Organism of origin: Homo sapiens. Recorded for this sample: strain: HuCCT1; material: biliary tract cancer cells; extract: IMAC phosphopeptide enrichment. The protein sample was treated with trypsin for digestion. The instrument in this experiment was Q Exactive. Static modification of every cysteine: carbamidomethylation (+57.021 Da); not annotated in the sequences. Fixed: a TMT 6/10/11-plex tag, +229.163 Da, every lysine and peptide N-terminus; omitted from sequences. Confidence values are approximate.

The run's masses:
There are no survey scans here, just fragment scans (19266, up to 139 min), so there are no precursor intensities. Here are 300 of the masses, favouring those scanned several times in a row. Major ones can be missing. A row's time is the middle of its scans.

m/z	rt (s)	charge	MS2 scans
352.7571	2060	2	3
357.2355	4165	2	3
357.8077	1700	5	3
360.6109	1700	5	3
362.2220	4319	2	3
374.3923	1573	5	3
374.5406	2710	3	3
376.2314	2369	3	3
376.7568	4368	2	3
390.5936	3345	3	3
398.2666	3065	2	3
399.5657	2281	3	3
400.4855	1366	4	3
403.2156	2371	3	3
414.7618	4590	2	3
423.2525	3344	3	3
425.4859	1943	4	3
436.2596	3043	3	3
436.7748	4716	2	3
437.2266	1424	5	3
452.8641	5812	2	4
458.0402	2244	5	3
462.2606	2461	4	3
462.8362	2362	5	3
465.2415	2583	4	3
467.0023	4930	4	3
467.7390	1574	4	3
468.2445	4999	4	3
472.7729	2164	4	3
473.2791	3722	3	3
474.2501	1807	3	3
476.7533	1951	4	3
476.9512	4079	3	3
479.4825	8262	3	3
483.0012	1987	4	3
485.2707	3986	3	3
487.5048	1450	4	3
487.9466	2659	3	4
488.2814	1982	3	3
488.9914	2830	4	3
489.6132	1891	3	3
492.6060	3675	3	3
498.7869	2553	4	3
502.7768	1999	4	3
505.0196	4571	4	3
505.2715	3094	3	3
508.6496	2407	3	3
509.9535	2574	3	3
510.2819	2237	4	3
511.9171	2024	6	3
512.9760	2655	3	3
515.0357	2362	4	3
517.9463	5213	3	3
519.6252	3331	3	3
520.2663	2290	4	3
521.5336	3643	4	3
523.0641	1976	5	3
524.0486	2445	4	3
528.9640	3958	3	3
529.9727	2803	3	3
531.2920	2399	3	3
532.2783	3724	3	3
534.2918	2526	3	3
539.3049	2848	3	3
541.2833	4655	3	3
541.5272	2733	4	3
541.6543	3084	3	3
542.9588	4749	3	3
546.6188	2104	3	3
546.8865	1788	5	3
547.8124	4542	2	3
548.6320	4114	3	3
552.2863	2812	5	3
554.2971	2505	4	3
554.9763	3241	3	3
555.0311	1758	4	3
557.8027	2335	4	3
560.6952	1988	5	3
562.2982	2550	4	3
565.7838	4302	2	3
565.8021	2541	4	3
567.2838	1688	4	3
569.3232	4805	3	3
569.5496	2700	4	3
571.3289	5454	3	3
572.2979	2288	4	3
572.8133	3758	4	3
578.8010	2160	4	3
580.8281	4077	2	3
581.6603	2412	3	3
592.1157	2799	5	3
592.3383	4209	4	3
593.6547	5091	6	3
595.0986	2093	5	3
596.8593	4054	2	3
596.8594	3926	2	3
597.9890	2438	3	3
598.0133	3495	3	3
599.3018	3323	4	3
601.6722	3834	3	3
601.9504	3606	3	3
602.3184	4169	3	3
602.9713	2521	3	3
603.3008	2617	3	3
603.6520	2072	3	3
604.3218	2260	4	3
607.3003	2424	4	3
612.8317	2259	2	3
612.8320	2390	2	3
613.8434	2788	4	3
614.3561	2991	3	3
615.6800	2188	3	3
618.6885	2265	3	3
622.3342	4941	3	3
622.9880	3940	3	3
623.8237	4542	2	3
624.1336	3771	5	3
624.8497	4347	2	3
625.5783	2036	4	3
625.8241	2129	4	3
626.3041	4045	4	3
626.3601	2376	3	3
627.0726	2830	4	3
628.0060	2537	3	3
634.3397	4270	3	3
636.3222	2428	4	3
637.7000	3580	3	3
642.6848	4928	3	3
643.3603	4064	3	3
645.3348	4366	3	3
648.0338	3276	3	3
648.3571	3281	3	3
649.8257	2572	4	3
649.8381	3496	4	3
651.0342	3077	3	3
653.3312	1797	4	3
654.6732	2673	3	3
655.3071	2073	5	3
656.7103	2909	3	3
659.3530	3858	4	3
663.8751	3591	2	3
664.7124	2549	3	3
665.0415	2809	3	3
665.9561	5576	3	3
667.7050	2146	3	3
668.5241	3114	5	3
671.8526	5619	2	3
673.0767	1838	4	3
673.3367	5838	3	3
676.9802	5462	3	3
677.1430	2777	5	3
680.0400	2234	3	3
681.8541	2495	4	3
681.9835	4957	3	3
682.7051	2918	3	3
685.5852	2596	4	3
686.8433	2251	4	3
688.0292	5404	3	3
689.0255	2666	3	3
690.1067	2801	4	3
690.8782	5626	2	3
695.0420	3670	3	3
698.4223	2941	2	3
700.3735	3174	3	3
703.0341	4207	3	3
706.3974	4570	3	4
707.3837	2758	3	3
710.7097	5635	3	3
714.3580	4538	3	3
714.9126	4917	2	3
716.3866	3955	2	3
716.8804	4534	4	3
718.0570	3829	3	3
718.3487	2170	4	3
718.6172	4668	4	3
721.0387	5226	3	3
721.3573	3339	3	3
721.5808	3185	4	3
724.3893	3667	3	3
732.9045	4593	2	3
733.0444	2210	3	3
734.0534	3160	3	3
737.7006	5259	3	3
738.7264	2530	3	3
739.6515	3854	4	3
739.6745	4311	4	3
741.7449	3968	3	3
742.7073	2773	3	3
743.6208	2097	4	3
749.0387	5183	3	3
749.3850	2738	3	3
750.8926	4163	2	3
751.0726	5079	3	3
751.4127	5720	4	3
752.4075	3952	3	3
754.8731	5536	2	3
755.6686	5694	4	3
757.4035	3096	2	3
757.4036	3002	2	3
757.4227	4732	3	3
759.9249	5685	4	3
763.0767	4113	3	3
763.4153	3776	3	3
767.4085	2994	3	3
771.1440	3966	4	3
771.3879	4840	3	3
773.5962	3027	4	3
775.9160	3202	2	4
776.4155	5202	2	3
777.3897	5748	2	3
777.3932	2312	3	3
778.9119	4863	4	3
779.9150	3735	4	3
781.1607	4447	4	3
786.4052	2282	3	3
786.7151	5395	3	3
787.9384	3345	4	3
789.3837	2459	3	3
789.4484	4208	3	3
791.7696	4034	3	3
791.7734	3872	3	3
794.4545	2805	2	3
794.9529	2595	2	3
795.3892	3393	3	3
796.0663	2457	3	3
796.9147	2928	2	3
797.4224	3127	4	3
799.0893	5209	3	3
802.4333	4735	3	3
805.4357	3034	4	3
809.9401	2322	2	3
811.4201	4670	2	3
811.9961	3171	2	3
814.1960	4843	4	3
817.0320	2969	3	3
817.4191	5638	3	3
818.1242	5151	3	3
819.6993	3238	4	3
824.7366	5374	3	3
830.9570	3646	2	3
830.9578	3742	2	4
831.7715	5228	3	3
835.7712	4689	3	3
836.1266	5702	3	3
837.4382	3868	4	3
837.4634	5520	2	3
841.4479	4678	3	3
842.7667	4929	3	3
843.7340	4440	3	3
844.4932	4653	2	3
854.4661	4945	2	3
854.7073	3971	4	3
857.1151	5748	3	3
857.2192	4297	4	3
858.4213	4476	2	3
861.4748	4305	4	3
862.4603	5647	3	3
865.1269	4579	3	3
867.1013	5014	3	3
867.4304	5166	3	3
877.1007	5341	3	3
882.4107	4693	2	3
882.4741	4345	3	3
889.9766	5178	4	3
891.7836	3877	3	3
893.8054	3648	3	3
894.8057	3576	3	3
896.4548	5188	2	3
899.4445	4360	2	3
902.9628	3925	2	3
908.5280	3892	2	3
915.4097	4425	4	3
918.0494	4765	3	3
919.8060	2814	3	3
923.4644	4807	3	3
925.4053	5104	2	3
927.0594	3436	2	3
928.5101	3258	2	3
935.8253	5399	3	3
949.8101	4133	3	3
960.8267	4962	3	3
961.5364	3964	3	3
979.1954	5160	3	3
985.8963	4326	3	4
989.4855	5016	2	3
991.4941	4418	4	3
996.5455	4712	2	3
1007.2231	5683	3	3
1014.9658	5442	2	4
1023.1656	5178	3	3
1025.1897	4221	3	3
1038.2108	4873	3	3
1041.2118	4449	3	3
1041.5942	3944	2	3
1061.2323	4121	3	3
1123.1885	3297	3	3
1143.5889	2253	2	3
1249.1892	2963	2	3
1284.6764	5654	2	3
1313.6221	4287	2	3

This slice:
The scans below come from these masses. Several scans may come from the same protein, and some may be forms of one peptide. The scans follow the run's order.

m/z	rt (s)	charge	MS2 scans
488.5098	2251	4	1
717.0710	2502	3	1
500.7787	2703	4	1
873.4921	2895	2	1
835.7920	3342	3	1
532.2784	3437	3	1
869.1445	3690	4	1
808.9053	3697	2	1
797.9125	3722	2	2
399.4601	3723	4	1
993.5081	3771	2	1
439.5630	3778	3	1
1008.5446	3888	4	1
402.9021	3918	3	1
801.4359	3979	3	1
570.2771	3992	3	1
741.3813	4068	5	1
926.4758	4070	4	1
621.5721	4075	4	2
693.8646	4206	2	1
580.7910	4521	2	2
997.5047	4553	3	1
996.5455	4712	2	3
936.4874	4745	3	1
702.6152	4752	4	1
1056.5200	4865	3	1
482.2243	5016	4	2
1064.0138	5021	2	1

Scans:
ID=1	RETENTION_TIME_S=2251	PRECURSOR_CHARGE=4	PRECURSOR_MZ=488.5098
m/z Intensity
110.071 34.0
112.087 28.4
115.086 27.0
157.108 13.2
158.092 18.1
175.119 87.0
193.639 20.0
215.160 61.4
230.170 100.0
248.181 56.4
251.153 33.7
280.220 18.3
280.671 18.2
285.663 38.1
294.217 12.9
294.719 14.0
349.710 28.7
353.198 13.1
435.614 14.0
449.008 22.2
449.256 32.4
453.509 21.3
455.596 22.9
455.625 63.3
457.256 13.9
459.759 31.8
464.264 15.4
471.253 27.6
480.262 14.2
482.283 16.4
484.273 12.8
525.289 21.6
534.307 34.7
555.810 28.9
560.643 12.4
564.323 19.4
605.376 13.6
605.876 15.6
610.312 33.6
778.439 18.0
Interpreted peaks: 175.119 y1, 349.710 y5(2+), 564.323 y10(2+), 193.639 b1(2+), 251.153 b2(2+), 157.108 y1-H2O, 158.092 y1-NH3, 525.289 y4-NH3, 555.810 y10-NH3(2+), 484.273 b2-NH3, 285.663 b3-H3PO4(2+), 471.253 b8-H3PO4(2+), 112.087 imm. R-NH3, 230.170 whole tag
Peptide: RDS[Phospho]GVGASLTRPNRR 0.90; else RDSGVGAS[Phospho]LTRPNRR 0.10
Same sequence; the site is what is uncertain.
Protein: StAR-related lipid transfer protein 13 (STARD13, Q9Y3M8)

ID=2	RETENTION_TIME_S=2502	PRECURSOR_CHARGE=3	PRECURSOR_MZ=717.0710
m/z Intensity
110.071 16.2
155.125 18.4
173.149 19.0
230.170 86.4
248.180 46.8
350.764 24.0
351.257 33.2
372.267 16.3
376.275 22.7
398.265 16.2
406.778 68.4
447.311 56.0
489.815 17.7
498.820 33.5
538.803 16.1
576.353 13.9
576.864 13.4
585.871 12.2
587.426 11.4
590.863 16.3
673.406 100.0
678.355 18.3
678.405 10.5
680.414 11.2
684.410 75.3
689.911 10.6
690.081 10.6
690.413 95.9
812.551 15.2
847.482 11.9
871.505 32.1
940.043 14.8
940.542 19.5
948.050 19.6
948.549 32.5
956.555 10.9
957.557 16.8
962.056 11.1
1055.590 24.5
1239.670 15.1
Interpreted peaks: 376.275 y1, 447.311 y2, 576.353 y3, 673.406 y4, 871.505 y6, 1055.590 y8, 1239.670 y10, 587.426 b1, 372.267 b2(2+), 812.551 b3-H3PO4, 406.778 b3-H3PO4(2+), 498.820 b5-H3PO4(2+), 538.803 b5-H2O(2+), 590.863 b7-H3PO4(2+), 689.911 b9-H3PO4(2+), 684.410 precursor-H3PO4(3+), 230.170 whole tag
Peptide: KRS[Phospho]PSPSPTPEAK 0.98
Protein: SWI/SNF complex subunit SMARCC2 (SMARCC2, Q8TAQ2)

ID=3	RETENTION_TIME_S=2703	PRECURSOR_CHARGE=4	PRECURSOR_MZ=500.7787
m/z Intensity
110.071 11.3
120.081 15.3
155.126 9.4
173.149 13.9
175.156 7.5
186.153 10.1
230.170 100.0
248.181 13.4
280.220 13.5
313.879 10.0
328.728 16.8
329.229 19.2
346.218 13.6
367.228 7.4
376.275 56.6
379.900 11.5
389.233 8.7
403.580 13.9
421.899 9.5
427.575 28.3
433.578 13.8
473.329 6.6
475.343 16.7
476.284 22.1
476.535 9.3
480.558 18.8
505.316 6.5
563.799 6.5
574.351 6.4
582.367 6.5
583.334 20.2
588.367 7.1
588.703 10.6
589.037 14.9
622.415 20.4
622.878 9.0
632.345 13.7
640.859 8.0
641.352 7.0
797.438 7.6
Interpreted peaks: 376.275 y1, 475.343 y2, 622.415 y3, 367.228 b1, 632.345 b6(2+), 421.899 b6(3+), 640.859 b7-H3PO4(2+), 476.284 precursor-H3PO4(4+), 110.071 imm. H, 120.081 imm. F, 230.170 whole tag, 476.535 precursor-H3PO4(4+)+i
Peptide: HS[Phospho]RKSEDFVK 0.55; else HSRKS[Phospho]EDFVK 0.45
Same sequence; the site is what is uncertain.
Protein: Ubiquitin carboxyl-terminal hydrolase 42 (USP42, Q9H9J4)

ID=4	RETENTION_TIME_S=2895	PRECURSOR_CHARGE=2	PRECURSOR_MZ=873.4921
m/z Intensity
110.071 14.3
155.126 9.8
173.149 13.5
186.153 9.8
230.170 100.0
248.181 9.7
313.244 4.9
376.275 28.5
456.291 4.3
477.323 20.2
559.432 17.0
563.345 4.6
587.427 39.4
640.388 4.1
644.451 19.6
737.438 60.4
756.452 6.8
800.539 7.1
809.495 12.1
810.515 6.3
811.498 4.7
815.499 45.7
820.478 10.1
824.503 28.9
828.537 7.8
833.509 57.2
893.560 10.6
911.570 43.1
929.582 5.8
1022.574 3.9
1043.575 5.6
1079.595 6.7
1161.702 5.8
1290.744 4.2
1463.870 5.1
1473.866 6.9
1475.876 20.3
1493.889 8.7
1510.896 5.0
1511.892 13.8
Interpreted peaks: 376.275 y1, 477.323 y2, 640.388 y3, 737.438 y4, 587.427 b1, 644.451 b2, 828.537 b4, 820.478 y5-H3PO4, 810.515 b4-H2O, 911.570 b5-H3PO4, 456.291 b5-H3PO4(2+), 559.432 a1, 800.539 a4, 824.503 precursor-H3PO4(2+), 230.170 whole tag
Peptide: KGPST[Phospho]PYTK 0.98
Protein: SWI/SNF complex subunit SMARCC2 (SMARCC2, Q8TAQ2)

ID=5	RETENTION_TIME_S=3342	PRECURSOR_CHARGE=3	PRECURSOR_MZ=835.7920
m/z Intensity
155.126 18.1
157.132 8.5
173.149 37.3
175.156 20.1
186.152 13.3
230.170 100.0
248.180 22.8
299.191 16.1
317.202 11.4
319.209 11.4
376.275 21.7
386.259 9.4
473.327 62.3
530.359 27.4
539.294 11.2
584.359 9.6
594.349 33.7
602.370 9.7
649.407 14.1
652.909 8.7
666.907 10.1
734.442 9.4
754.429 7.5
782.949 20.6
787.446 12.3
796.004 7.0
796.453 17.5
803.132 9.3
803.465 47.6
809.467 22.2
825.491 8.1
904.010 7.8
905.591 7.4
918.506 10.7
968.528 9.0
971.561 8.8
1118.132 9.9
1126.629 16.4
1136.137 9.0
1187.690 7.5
Interpreted peaks: 376.275 y1, 649.407 y4, 918.506 y7, 1187.690 y9, 594.349 y9(2+), 803.132 precursor-H3PO4(3+), 230.170 whole tag
Peptide: S[Phospho]PAPKPSDLRPGDVSSK 0.50; else SPAPKPS[Phospho]DLRPGDVSSK 0.40
Same sequence; the site is what is uncertain.
Protein: Caldesmon (CALD1, Q05682)

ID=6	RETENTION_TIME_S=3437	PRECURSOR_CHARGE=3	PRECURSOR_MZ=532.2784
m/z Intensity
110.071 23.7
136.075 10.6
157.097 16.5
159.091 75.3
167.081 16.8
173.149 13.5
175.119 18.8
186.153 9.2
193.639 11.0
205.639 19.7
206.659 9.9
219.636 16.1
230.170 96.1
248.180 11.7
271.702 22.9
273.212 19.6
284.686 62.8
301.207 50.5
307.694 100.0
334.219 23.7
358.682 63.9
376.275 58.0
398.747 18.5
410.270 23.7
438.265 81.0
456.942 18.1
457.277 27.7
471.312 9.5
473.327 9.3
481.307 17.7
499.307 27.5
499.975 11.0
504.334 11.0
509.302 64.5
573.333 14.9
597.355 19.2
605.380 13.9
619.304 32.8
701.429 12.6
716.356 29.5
Interpreted peaks: 376.275 y1, 619.304 y2, 716.356 y3, 358.682 y3(2+), 301.207 b1, 438.265 b2, 219.636 b2(2+), 509.302 b3, 273.212 a1, 410.270 a2, 481.307 a3, 110.071 imm. H, 136.075 imm. Y, 159.091 imm. W, 230.170 whole tag
Peptide: AHAWPSPY[Phospho]K 0.99
Protein: Retinoic acid-induced protein 3 (GPRC5A, Q8NFJ5)

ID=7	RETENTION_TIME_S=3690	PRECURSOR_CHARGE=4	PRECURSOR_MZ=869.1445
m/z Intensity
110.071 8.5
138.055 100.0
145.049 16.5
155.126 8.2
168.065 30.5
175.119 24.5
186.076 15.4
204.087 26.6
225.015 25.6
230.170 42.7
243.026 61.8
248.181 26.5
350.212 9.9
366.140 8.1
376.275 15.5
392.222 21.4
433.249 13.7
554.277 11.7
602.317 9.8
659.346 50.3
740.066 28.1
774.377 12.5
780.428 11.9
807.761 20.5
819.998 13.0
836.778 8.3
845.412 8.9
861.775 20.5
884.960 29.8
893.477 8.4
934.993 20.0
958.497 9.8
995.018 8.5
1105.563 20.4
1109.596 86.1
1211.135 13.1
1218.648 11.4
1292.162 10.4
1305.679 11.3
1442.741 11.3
Interpreted peaks: 175.119 y1, 659.346 y5, 774.377 y6, 845.412 y7, 958.497 y8, 1105.563 y9, 1218.648 y10, 1305.679 y11, 1442.741 y12, 1109.596 b8-H2O, 138.055 ox HexNAc fragment, 168.065 ox HexNAc-2H2O, 186.076 ox HexNAc-H2O, 204.087 ox HexNAc, 366.140 ox HexHexNAc, 893.477 Y0(2+), 995.018 Y1(2+), 110.071 imm. H, 230.170 whole tag
Peptide: NHSIFLADINQER, glycosylated (about 1687 Da of glycan, composition uncertain), taking the precursor as the M+1 isotope peak 0.90
Protein: Palmitoyl-protein thioesterase 1 (PPT1, P50897)

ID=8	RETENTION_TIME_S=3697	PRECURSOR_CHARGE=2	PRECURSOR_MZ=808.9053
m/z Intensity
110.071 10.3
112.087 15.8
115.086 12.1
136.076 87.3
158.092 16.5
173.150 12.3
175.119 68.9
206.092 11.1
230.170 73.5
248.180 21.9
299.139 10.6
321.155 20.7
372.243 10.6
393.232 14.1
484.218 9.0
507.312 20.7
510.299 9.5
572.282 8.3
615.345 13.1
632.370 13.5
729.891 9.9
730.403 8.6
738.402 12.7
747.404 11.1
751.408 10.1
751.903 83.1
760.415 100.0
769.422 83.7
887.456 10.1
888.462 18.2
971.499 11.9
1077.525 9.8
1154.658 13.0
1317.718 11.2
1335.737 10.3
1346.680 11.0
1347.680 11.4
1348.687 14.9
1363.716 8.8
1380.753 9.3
Interpreted peaks: 175.119 y1, 572.282 y4, 887.456 y7, 393.232 b1, 158.092 y1-NH3, 321.155 y2-NH3, 484.218 y3-NH3, 632.370 b3-H3PO4, 112.087 imm. R-NH3, 136.076 imm. Y, 230.170 whole tag
Peptide: YRT[Phospho]ITTAYYR 0.90
Protein: Ras-related protein Rab-3B (RAB3B, P20337) (or a close relative)

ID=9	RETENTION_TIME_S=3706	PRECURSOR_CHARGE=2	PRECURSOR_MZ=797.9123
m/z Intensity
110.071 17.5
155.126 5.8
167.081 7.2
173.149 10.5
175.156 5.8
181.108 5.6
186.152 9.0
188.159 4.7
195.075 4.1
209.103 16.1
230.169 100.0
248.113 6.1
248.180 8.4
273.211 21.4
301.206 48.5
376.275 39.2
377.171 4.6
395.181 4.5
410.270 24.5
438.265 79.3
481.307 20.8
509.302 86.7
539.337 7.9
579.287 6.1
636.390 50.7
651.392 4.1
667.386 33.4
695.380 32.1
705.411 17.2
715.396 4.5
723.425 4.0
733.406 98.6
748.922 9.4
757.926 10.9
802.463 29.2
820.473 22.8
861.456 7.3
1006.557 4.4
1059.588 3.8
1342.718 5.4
The same neutral mass as scan 6, in a different charge state, but 4 min later. A modification may sit on another residue here, which would move the fragments between the two sites. The peaks in common include scan 6's b1, b2, b3 and y1.
Interpreted peaks: 376.275 y1, 539.337 y2, 636.390 y3, 579.287 y7(2+), 301.206 b1, 438.265 b2, 509.302 b3, 695.380 b4, 705.411 y4-H3PO4, 802.463 y5-H3PO4, 1059.588 y7-H3PO4, 861.456 b6-H3PO4, 273.211 a1, 410.270 a2, 481.307 a3, 667.386 a4, 748.922 precursor-H3PO4(2+), 181.108 internal-HA-CO, 209.103 internal-HA, 395.181 internal-HAW, 110.071 imm. H, 230.169 whole tag
Peptide: AHAWPS[Phospho]PYK 0.99
Protein: Retinoic acid-induced protein 3 (GPRC5A, Q8NFJ5)

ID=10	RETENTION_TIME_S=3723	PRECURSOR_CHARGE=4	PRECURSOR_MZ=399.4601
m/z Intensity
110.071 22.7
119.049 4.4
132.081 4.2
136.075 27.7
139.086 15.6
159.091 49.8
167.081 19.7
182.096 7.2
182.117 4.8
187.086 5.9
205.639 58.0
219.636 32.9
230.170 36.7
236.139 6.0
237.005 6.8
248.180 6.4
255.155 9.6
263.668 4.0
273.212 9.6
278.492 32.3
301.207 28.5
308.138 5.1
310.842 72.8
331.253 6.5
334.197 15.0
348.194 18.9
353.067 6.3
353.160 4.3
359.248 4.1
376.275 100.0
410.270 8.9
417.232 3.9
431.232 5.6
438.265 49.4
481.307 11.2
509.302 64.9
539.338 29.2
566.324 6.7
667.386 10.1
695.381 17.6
The same neutral mass as scan 9, in a different charge state and at about the same time. Shared peaks include that scan's b1, b2, b3, b4, y1 and y2.
Interpreted peaks: 376.275 y1, 539.338 y2, 301.207 b1, 438.265 b2, 219.636 b2(2+), 509.302 b3, 255.155 b3(2+), 695.381 b4, 348.194 b4(2+), 359.248 y1-NH3, 431.232 b6-H3PO4(2+), 273.212 a1, 410.270 a2, 481.307 a3, 667.386 a4, 110.071 imm. H, 136.075 imm. Y, 159.091 imm. W, 230.170 whole tag
Peptide: AHAWPS[Phospho]PYK 0.99
Protein: Retinoic acid-induced protein 3 (GPRC5A, Q8NFJ5)

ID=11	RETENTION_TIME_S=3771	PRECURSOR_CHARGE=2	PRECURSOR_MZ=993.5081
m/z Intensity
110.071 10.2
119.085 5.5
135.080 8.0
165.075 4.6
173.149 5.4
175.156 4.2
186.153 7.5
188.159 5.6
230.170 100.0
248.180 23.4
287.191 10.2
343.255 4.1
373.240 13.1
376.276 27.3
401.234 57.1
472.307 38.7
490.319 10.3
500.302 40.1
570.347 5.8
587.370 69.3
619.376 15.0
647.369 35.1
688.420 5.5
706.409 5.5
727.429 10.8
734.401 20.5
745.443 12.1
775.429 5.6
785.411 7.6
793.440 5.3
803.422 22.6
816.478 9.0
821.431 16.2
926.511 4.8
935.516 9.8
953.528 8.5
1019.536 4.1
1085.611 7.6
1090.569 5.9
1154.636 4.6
Interpreted peaks: 376.276 y1, 490.319 y2, 587.370 y3, 688.420 y4, 745.443 y5, 816.478 y6, 1085.611 y9, 287.191 b1, 401.234 b2, 500.302 b3, 647.369 b4, 734.401 b5, 570.347 y3-NH3, 727.429 y5-H2O, 1154.636 y10-H3PO4, 803.422 b6-H3PO4, 373.240 a2, 472.307 a3, 619.376 a4, 706.409 a5, 230.170 whole tag
Peptide: GNVFSS[Phospho]PTAAGTPNK 0.70; else GNVFSSPT[Phospho]AAGTPNK 0.30
Same sequence; the site is what is uncertain.
Protein: Caldesmon (CALD1, Q05682)

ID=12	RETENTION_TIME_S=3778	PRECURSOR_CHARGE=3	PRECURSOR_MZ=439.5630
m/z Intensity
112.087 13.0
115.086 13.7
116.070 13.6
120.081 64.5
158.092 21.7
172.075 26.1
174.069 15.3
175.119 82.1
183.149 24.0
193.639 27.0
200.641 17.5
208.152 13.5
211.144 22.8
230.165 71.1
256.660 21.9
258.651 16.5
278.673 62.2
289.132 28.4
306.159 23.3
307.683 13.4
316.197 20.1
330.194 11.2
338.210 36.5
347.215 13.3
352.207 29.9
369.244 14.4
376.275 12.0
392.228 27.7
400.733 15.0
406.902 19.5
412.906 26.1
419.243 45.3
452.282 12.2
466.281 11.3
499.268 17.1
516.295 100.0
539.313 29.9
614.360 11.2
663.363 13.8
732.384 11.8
Interpreted peaks: 175.119 y1, 306.159 y2, 419.243 y3, 516.295 y4, 258.651 y4(2+), 663.363 y5, 193.639 b1(2+), 158.092 y1-NH3, 289.132 y2-NH3, 499.268 y4-NH3, 732.384 y6-H3PO4, 278.673 b3-H3PO4(2+), 352.207 b4-H3PO4(2+), 400.733 b5-H3PO4(2+), 406.902 precursor-H3PO4(3+), 183.149 internal-PL-CO, 211.144 internal-PL, 112.087 imm. R-NH3, 120.081 imm. F
Peptide: RTS[Phospho]FPLMR 0.90; else RT[Phospho]SFPLMR 0.10
Same sequence; the site is what is uncertain.
Protein: SUN domain-containing ossification factor (SUCO, Q9UBS9)

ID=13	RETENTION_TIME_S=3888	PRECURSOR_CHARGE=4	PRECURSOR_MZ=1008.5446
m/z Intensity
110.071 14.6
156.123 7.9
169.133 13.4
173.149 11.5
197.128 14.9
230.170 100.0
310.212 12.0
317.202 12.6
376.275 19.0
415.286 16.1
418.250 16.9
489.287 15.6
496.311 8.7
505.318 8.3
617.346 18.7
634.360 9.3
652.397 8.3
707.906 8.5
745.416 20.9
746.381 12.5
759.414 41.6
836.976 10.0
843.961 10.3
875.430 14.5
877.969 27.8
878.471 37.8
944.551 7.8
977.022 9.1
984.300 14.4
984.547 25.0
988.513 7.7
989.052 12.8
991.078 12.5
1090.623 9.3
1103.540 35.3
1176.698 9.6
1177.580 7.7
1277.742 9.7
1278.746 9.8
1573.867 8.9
Interpreted peaks: no ion series assigned
Peptide: no confident match

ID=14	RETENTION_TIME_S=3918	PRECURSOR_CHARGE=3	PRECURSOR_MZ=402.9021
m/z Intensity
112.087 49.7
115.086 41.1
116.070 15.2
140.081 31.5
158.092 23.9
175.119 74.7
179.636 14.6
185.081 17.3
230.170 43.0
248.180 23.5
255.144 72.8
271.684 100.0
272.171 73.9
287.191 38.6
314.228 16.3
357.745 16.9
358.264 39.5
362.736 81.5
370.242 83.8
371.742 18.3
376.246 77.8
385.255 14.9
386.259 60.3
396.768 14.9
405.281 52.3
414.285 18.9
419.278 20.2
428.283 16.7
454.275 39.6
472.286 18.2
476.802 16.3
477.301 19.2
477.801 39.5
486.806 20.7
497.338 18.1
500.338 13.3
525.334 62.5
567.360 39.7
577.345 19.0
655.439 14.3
Interpreted peaks: 175.119 y1, 272.171 y2, 385.255 y3, 287.191 b1, 386.259 b2, 271.684 b3(2+), 655.439 b4, 158.092 y1-NH3, 255.144 y2-NH3, 454.275 y4-H3PO4, 567.360 y5-H3PO4, 525.334 b3-NH3, 362.736 b5-H3PO4(2+), 419.278 b6-H3PO4(2+), 358.264 a2, 370.242 precursor-H3PO4(3+), 112.087 imm. R-NH3, 230.170 whole tag
Peptide: GVRLS[Phospho]LPR 0.99
Protein: Neurabin-2 (PPP1R9B, Q96SB3)

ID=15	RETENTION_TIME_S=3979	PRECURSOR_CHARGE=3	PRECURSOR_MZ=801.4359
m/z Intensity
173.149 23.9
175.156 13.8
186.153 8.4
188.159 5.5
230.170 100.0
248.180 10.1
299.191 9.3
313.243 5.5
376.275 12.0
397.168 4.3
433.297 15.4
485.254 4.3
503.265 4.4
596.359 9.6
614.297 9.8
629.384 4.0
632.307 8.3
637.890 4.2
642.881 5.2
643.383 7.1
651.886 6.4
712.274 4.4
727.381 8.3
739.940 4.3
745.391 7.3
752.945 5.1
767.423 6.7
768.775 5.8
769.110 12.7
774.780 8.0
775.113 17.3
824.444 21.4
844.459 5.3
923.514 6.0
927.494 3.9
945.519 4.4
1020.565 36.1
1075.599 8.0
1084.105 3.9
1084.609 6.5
Interpreted peaks: 376.275 y1, 433.297 y2, 596.359 y3, 767.423 y5, 824.444 y6, 923.514 y7, 1020.565 y8, 739.940 y10(2+), 397.168 b1, 712.274 b4, 485.254 b3-H3PO4, 614.297 b4-H3PO4, 727.381 b5-H3PO4, 927.494 b7-H3PO4, 642.881 b8-H3PO4(2+), 768.775 precursor-H3PO4(3+), 230.170 whole tag, 643.383 b8-H3PO4(2+)+i, 769.110 precursor-H3PO4(3+)+i
Peptide: S[Phospho]GEELVTKPVGGNYGK 0.90; else SGEELVT[Phospho]KPVGGNYGK 0.10
Same sequence; the site is what is uncertain.
Protein: Eukaryotic translation initiation factor 3 subunit C-like protein (EIF3CL, B5ME19) (or a close relative)

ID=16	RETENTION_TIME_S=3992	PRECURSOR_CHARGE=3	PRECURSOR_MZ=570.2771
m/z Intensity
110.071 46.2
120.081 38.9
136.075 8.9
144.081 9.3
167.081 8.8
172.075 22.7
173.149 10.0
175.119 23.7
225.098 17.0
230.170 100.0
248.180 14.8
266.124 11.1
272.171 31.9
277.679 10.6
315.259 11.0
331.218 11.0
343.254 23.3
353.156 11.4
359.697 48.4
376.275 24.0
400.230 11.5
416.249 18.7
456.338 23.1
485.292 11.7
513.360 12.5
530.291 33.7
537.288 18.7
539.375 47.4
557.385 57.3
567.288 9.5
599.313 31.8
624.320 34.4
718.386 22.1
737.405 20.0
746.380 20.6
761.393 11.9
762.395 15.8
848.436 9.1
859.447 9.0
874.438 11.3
Interpreted peaks: 175.119 y1, 272.171 y2, 400.230 y3, 537.288 y4, 624.320 y5, 737.405 y6, 416.249 b1, 530.291 b2, 848.436 y7-NH3, 599.313 b3-H3PO4, 746.380 b4-H3PO4, 874.438 b5-H3PO4, 353.156 internal-SHQ, 110.071 imm. H, 120.081 imm. F, 230.170 whole tag
Peptide: WNS[Phospho]FQLSHQPR 0.99
Protein: StAR-related lipid transfer protein 13 (STARD13, Q9Y3M8)

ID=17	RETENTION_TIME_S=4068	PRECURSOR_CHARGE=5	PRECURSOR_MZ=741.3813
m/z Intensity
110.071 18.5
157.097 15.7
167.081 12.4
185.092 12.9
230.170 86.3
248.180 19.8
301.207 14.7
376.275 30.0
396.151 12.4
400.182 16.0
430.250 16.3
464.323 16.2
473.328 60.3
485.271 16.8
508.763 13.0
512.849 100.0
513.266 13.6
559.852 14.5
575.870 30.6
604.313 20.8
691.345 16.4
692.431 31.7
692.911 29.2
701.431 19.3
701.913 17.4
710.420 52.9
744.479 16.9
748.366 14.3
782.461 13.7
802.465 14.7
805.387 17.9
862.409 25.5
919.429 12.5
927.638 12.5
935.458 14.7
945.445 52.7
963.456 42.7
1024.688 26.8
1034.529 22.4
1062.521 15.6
Interpreted peaks: 376.275 y1, 473.328 y2, 927.638 y4, 464.323 y4(2+), 1024.688 y5, 512.849 y5(2+), 301.207 b1, 430.250 b2, 604.313 b4, 691.345 b5, 748.366 b6, 805.387 b7, 862.409 b8, 963.456 b9, 1062.521 b10, 575.870 y7-H3PO4(2+), 710.420 y10-H3PO4(2+), 802.465 y12-H3PO4(2+), 945.445 b9-H2O, 935.458 a9, 1034.529 a10, 157.097 internal-PS-CO, 167.081 internal-PS-H2O, 185.092 internal-PS, 400.182 internal-PSSAG, 513.266 internal-PSSAGI, 230.170 whole tag
Peptide: AESSSGGGTVPSSAGILEQGPSPGDGS[Phospho]PPKPK 0.99
Protein: Rho GTPase-activating protein 17 (ARHGAP17, Q68EM7)

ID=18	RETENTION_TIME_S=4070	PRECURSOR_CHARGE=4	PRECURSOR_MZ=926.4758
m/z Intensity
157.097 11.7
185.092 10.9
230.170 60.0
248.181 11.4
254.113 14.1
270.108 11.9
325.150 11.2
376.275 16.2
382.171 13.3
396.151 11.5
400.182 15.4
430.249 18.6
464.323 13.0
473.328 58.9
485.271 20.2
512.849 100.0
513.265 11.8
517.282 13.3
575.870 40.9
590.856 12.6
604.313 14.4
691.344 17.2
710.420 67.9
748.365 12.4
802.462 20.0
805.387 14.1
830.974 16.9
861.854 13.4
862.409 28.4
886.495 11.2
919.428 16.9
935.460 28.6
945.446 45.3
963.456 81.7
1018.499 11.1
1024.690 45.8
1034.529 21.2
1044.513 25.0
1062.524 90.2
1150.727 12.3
Same neutral mass as scan 17, at another charge and at about the same time. The peaks in common include scan 17's b8, b9, b10, y1, y2, y4(2+), y5 and y5(2+).
Interpreted peaks: 376.275 y1, 473.328 y2, 464.323 y4(2+), 1024.690 y5, 512.849 y5(2+), 430.249 b2, 517.282 b3, 604.313 b4, 691.344 b5, 748.365 b6, 805.387 b7, 862.409 b8, 963.456 b9, 1062.524 b10, 1150.727 y7-H3PO4, 575.870 y7-H3PO4(2+), 710.420 y10-H3PO4(2+), 802.462 y12-H3PO4(2+), 830.974 y13-H3PO4(2+), 945.446 b9-H2O, 1044.513 b10-H2O, 935.460 a9, 1034.529 a10, 157.097 internal-PS-CO, 185.092 internal-PS, 270.108 internal-PGD, 400.182 internal-PSSAG, 513.265 internal-PSSAGI, 230.170 whole tag
Peptide: AESSSGGGTVPSSAGILEQGPSPGDGS[Phospho]PPKPK 0.99
Protein: Rho GTPase-activating protein 17 (ARHGAP17, Q68EM7)

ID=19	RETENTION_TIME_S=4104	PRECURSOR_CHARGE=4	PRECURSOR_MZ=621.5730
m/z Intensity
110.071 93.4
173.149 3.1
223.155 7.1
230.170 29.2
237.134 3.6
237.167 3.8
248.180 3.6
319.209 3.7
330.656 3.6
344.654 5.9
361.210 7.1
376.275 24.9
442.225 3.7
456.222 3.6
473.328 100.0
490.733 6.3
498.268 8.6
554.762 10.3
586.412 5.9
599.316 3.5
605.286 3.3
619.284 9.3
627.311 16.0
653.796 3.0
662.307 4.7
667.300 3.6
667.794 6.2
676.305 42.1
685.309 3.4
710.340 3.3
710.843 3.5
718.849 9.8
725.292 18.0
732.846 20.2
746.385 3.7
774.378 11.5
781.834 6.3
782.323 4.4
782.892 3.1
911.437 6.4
Interpreted peaks: 376.275 y1, 473.328 y2, 237.167 y2(2+), 586.412 y3, 361.210 b1, 498.268 b2, 627.311 b3, 774.378 b4, 911.437 b5, 456.222 b5(2+), 725.292 b9(2+), 781.834 b10(2+), 490.733 b6-H3PO4(2+), 554.762 b7-H3PO4(2+), 619.284 b8-H3PO4(2+), 676.305 b9-H3PO4(2+), 732.846 b10-H3PO4(2+), 599.316 a3, 746.385 a4, 237.134 internal-VH, 110.071 imm. H, 230.170 whole tag
Peptide: MHEFHS[Phospho]QENLVVHIPK 0.99
Protein: StAR-related lipid transfer protein 13 (STARD13, Q9Y3M8)

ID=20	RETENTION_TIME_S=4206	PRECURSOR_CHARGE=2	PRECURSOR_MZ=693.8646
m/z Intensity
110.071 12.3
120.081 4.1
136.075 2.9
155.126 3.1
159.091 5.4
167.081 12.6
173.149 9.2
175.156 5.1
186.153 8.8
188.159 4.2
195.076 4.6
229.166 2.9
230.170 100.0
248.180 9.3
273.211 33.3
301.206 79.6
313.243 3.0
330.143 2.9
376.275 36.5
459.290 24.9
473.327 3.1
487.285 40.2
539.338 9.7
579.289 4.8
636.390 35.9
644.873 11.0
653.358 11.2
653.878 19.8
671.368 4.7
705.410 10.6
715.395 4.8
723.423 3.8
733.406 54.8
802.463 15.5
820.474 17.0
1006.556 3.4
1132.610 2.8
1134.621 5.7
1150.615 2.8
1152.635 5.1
Relative to scan 9, the neutral mass is about 208.10 Da lighter. Recurring here: scan 9's b1, y1, y2 and y3. Moved by the same mass: that scan's b4 to 487.285 (b2 here).
Interpreted peaks: 376.275 y1, 539.338 y2, 636.390 y3, 301.206 b1, 487.285 b2, 705.410 y4-H3PO4, 802.463 y5-H3PO4, 653.358 b4-H3PO4, 273.211 a1, 459.290 a2, 644.873 precursor-H3PO4(2+), 136.075 imm. Y, 159.091 imm. W, 230.170 whole tag
Peptide: AWPS[Phospho]PYK 0.99
Protein: Retinoic acid-induced protein 3 (GPRC5A, Q8NFJ5)

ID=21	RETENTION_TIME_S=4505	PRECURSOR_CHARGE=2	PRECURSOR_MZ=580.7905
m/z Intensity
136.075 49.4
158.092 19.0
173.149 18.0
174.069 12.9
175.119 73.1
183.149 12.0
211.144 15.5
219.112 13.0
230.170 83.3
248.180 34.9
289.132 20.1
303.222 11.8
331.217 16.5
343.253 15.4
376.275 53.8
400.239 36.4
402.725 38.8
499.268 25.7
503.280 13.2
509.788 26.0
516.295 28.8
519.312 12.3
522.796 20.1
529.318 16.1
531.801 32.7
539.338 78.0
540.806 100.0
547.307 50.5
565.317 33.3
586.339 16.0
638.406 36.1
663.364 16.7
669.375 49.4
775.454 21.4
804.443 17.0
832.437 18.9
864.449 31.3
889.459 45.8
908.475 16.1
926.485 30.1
Relative to scan 12, the neutral mass is about 156.10 Da lighter. The peaks in common include scan 12's y1, y4 and y5.
Interpreted peaks: 175.119 y1, 516.295 y4, 663.364 y5, 331.217 b1, 158.092 y1-NH3, 289.132 y2-NH3, 499.268 y4-NH3, 400.239 b2-H3PO4, 547.307 b3-H3PO4, 303.222 a1, 531.801 precursor-H3PO4(2+), 230.170 whole tag
Peptide: TS[Phospho]FPLMR 0.98
Protein: SUN domain-containing ossification factor (SUCO, Q9UBS9)

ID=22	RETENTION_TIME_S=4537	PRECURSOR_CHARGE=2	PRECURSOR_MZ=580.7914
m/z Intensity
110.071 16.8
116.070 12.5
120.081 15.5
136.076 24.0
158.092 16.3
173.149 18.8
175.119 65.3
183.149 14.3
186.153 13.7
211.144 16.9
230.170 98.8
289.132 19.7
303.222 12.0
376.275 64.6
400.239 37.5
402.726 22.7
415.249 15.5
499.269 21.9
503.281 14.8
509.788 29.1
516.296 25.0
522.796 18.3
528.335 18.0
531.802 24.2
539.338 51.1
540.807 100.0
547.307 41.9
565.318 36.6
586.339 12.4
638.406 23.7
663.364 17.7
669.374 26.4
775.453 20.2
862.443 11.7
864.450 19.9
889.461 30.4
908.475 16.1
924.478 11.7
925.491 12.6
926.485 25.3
Same precursor as scan 21. The peaks in common include scan 21's y1, y4 and y5.
Interpreted peaks: 175.119 y1, 516.296 y4, 663.364 y5, 158.092 y1-NH3, 289.132 y2-NH3, 499.269 y4-NH3, 400.239 b2-H3PO4, 547.307 b3-H3PO4, 303.222 a1, 531.802 precursor-H3PO4(2+), 120.081 imm. F, 230.170 whole tag
Peptide: TS[Phospho]FPLMR 0.60; else T[Phospho]SFPLMR 0.40
Same sequence; the site is what is uncertain.
Protein: SUN domain-containing ossification factor (SUCO, Q9UBS9)

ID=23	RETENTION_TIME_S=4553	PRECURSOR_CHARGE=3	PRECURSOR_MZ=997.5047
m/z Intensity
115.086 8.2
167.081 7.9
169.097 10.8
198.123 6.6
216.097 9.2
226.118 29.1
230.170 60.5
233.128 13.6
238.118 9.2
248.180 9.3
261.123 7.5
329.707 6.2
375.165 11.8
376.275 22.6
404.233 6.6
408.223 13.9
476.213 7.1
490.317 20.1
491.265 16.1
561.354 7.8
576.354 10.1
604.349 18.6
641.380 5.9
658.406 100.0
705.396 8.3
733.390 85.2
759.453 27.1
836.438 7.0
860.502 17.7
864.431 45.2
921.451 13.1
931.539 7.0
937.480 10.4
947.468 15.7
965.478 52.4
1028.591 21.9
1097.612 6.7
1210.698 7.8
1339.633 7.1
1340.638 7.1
Interpreted peaks: 376.275 y1, 490.317 y2, 561.354 y3, 658.406 y4, 329.707 y4(2+), 759.453 y5, 860.502 y6, 931.539 y7, 1028.591 y8, 404.233 b2, 491.265 b3, 604.349 b4, 733.390 b5, 641.380 y4-NH3, 1097.612 y9-H3PO4, 1210.698 y10-H3PO4, 947.468 y15-H2O(2+), 576.354 a4, 705.396 a5, 169.097 internal-PA, 198.123 internal-PQ-CO, 216.097 internal-NT, 226.118 internal-PQ, 233.128 internal-PY-CO, 261.123 internal-PY, 375.165 internal-PYN, 476.213 internal-TPYN, 230.170 whole tag
Peptide: SSSLEM[Oxidation]TPYNTPQLS[Phospho]PATTPANK via the M+1 peak 0.70; else SSSLEM[Oxidation]T[Phospho]PYNTPQLSPATTPANK via the M+1 peak 0.10; else SSSLEMT[Phospho]PYNTP[Oxidation]QLSPATTPANK via the M+1 peak 0.05; else SSSLEMT[Phospho]P[Oxidation]YNTPQLSPATTPANK via the M+1 peak 0.05
Same sequence; the site is what is uncertain.
Protein: GTPase-activating protein and VPS9 domain-containing protein 1 (GAPVD1, Q14C86)

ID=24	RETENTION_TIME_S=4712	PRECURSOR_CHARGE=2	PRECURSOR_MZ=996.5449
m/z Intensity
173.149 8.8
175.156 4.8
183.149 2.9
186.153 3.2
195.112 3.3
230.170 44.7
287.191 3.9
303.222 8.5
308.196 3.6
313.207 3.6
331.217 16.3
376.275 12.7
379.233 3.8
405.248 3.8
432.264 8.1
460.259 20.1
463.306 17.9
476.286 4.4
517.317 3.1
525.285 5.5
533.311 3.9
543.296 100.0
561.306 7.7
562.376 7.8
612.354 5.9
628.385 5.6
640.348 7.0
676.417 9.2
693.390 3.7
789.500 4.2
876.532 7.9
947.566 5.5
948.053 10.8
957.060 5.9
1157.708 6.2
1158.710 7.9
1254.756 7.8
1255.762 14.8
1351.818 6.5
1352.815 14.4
Interpreted peaks: 376.275 y1, 463.306 y2, 562.376 y3, 676.417 y4, 789.500 y5, 876.532 y6, 947.566 y7, 1157.708 y9, 1254.756 y10, 1351.818 y11, 331.217 b1, 460.259 b2, 543.296 b3-H3PO4, 640.348 b4-H3PO4, 303.222 a1, 432.264 a2, 195.112 internal-PP, 308.196 internal-PPL, 379.233 internal-PPLA, 405.248 internal-PPPL, 476.286 internal-PPPLA, 230.170 whole tag, 1158.710 y9+i
Peptide: TET[Phospho]PPPLASLNVSK 0.99
Protein: Protein LSM12 (LSM12, Q3MHD2)

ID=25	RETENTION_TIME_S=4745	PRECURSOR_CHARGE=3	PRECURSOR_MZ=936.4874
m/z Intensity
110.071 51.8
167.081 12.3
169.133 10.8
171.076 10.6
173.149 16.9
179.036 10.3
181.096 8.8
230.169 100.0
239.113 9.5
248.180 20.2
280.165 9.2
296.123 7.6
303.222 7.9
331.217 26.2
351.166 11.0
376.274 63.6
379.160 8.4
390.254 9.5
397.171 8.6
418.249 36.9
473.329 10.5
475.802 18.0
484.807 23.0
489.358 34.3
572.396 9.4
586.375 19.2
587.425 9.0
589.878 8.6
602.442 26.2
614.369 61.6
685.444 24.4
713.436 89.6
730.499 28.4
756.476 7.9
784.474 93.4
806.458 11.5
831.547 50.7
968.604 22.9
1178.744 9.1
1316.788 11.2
Interpreted peaks: 376.274 y1, 489.358 y2, 602.442 y3, 730.499 y4, 831.547 y5, 968.604 y6, 484.807 y6(2+), 1178.744 y8, 589.878 y8(2+), 331.217 b1, 418.249 b2, 614.369 b4, 713.436 b5, 784.474 b6, 475.802 y6-H2O(2+), 303.222 a1, 390.254 a2, 586.375 a4, 685.444 a5, 756.476 a6, 239.113 internal-HT, 110.071 imm. H, 230.169 whole tag
Peptide: TSPVVAPTS[Phospho]EPSS[Phospho]PLHTQLLK 0.35; else TSPVVAPT[Phospho]SEPSS[Phospho]PLHTQLLK 0.20; else TSPVVAPTSEPS[Phospho]S[Phospho]PLHTQLLK 0.20; else TSPVVAPTS[Phospho]EPS[Phospho]SPLHTQLLK 0.10
Same sequence; the site is what is uncertain.
Protein: SLIT-ROBO Rho GTPase-activating protein 2 (SRGAP2, O75044)

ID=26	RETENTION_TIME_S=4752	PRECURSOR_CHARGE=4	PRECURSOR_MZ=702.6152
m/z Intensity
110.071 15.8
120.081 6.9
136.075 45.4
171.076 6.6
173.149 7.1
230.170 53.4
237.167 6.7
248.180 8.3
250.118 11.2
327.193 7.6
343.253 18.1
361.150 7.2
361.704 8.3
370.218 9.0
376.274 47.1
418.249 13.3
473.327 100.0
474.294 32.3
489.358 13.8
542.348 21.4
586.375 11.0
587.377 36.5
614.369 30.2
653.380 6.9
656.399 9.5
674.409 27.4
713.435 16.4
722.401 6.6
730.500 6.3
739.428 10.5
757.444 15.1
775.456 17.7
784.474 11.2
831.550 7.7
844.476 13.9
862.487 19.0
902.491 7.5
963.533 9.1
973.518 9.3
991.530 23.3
Interpreted peaks: 376.274 y1, 489.358 y2, 730.500 y4, 831.550 y5, 418.249 b2, 614.369 b4, 713.435 b5, 784.474 b6, 586.375 a4, 110.071 imm. H, 230.170 whole tag
Peptide: TSPVVAPTSEPS[Phospho]S[Phospho]PLHTQLLK 0.25; else TSPVVAPTS[Phospho]EPSS[Phospho]PLHTQLLK 0.20; else TSPVVAPT[Phospho]SEPSS[Phospho]PLHTQLLK 0.20; else TSPVVAPTS[Phospho]EPS[Phospho]SPLHTQLLK 0.05
Same sequence; the site is what is uncertain.
Protein: SLIT-ROBO Rho GTPase-activating protein 2 (SRGAP2, O75044), if the peptide is right

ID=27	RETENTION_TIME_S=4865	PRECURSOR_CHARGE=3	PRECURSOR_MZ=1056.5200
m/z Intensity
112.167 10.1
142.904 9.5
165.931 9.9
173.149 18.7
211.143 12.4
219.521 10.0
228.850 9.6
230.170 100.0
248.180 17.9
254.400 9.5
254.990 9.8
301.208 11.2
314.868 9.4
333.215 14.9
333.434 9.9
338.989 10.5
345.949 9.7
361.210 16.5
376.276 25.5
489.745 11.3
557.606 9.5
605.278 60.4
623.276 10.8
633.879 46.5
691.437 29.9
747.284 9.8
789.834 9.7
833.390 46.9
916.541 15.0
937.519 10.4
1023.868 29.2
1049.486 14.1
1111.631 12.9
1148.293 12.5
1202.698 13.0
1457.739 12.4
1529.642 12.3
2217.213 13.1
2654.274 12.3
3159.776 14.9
Interpreted peaks: no ion series assigned
Peptide: none found

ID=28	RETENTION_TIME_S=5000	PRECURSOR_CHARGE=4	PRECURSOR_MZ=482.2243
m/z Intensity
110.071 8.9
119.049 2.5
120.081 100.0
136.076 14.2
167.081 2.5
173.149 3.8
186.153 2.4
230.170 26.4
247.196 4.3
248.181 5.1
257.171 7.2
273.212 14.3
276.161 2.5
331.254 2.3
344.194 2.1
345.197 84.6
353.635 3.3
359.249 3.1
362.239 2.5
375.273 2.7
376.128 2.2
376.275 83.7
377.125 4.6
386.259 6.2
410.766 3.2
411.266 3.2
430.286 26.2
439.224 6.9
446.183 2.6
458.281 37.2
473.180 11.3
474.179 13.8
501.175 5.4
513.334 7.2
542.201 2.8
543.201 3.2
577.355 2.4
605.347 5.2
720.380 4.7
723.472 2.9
Interpreted peaks: no ion series assigned
Peptide: no reliable match

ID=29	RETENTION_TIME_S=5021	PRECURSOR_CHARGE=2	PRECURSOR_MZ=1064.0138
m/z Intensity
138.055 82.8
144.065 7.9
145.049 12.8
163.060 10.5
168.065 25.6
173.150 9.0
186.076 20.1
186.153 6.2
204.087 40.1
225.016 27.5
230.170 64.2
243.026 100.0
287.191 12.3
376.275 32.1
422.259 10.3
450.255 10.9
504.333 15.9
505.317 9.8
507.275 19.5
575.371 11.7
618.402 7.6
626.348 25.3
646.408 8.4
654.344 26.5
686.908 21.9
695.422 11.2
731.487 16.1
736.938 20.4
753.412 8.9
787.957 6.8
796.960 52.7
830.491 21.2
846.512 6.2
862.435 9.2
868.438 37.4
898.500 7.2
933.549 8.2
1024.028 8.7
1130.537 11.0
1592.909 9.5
Interpreted peaks: 376.275 y1, 504.333 y2, 575.371 y3, 646.408 y4, 830.491 y6, 287.191 b1, 450.255 b2, 507.275 b3, 654.344 b4, 753.412 b5, 868.438 b6, 1130.537 b8, 422.259 a2, 626.348 a4, 230.170 whole tag
Peptide: GYGFVDFDS[Phospho]PSAAQK 0.99
Protein: RNA-binding motif, single-stranded-interacting protein 2 (RBMS2, Q15434)

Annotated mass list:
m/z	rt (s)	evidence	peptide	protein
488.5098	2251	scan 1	RDS[Phospho]GVGASLTRPNRR (site uncertain)	STARD13
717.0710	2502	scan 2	KRS[Phospho]PSPSPTPEAK	SMARCC2
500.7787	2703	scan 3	HS[Phospho]RKSEDFVK (site uncertain)	USP42
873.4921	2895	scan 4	KGPST[Phospho]PYTK	SMARCC2
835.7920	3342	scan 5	S[Phospho]PAPKPSDLRPGDVSSK (site uncertain)	CALD1
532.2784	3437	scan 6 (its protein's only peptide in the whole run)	AHAWPSPY[Phospho]K	GPRC5A (rests on one peptide)
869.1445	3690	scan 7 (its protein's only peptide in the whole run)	NHSIFLADINQER, glycosylated (about 1687 Da of glycan, composition uncertain), taking the precursor as the M+1 isotope peak	PPT1 (rests on one peptide)
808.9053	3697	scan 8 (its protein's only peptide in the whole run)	YRT[Phospho]ITTAYYR	RAB3B (or a close relative) (rests on one peptide)
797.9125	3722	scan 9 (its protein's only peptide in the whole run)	AHAWPS[Phospho]PYK	GPRC5A (rests on one peptide)
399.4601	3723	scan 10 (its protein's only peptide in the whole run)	AHAWPS[Phospho]PYK	GPRC5A (rests on one peptide)
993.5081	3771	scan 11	GNVFSS[Phospho]PTAAGTPNK (site uncertain)	CALD1
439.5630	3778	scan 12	RTS[Phospho]FPLMR (site uncertain)	SUCO
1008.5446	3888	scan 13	unassigned	-
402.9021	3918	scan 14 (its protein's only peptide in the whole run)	GVRLS[Phospho]LPR	PPP1R9B (rests on one peptide)
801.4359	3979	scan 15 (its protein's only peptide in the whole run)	S[Phospho]GEELVTKPVGGNYGK (site uncertain)	EIF3CL (or a close relative) (rests on one peptide)
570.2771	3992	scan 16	WNS[Phospho]FQLSHQPR	STARD13
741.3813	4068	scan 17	AESSSGGGTVPSSAGILEQGPSPGDGS[Phospho]PPKPK	ARHGAP17
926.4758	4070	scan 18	AESSSGGGTVPSSAGILEQGPSPGDGS[Phospho]PPKPK	ARHGAP17
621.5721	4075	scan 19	MHEFHS[Phospho]QENLVVHIPK	STARD13
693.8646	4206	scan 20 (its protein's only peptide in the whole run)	AWPS[Phospho]PYK	GPRC5A (rests on one peptide)
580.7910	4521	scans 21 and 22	TS[Phospho]FPLMR	SUCO
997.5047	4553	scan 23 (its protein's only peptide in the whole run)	SSSLEM[Oxidation]TPYNTPQLS[Phospho]PATTPANK via the M+1 peak (site uncertain)	GAPVD1 (rests on one peptide)
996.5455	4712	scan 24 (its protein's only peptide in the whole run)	TET[Phospho]PPPLASLNVSK	LSM12 (rests on one peptide)
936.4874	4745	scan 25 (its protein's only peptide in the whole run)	TSPVVAPTS[Phospho]EPSS[Phospho]PLHTQLLK (site uncertain)	SRGAP2 (rests on one peptide)
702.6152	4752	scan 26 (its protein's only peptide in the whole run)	TSPVVAPTSEPS[Phospho]S[Phospho]PLHTQLLK (only a guess)	SRGAP2, if the peptide is right (rests on one peptide)
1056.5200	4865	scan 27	unassigned	-
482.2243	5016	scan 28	unassigned	-
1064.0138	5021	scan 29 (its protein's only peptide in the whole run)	GYGFVDFDS[Phospho]PSAAQK	RBMS2 (rests on one peptide)

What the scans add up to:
- Scans 1, 16 and 19: 3 peptides of StAR-related lipid transfer protein 13 (STARD13, Q9Y3M8). These scans cover residues 384-399, 570-584 and 587-597 of its 1113 residues.
- Scans 2 and 4: 2 peptides of SWI/SNF complex subunit SMARCC2 (SMARCC2, Q8TAQ2). These scans cover residues 300-312 and 318-326 of its 1214 residues.
- Scans 5 and 11: 2 peptides of Caldesmon (CALD1, Q05682). These scans cover residues 719-733 and 759-775 of its 793 residues.
- Scans 6, 9, 10 and 20: 2 peptides of Retinoic acid-induced protein 3 (GPRC5A, Q8NFJ5). These scans cover residues 340-348 of its 357 residues.
- Scans 12, 21 and 22: 2 peptides of SUN domain-containing ossification factor (SUCO, Q9UBS9). These scans cover residues 1071-1078 of its 1254 residues.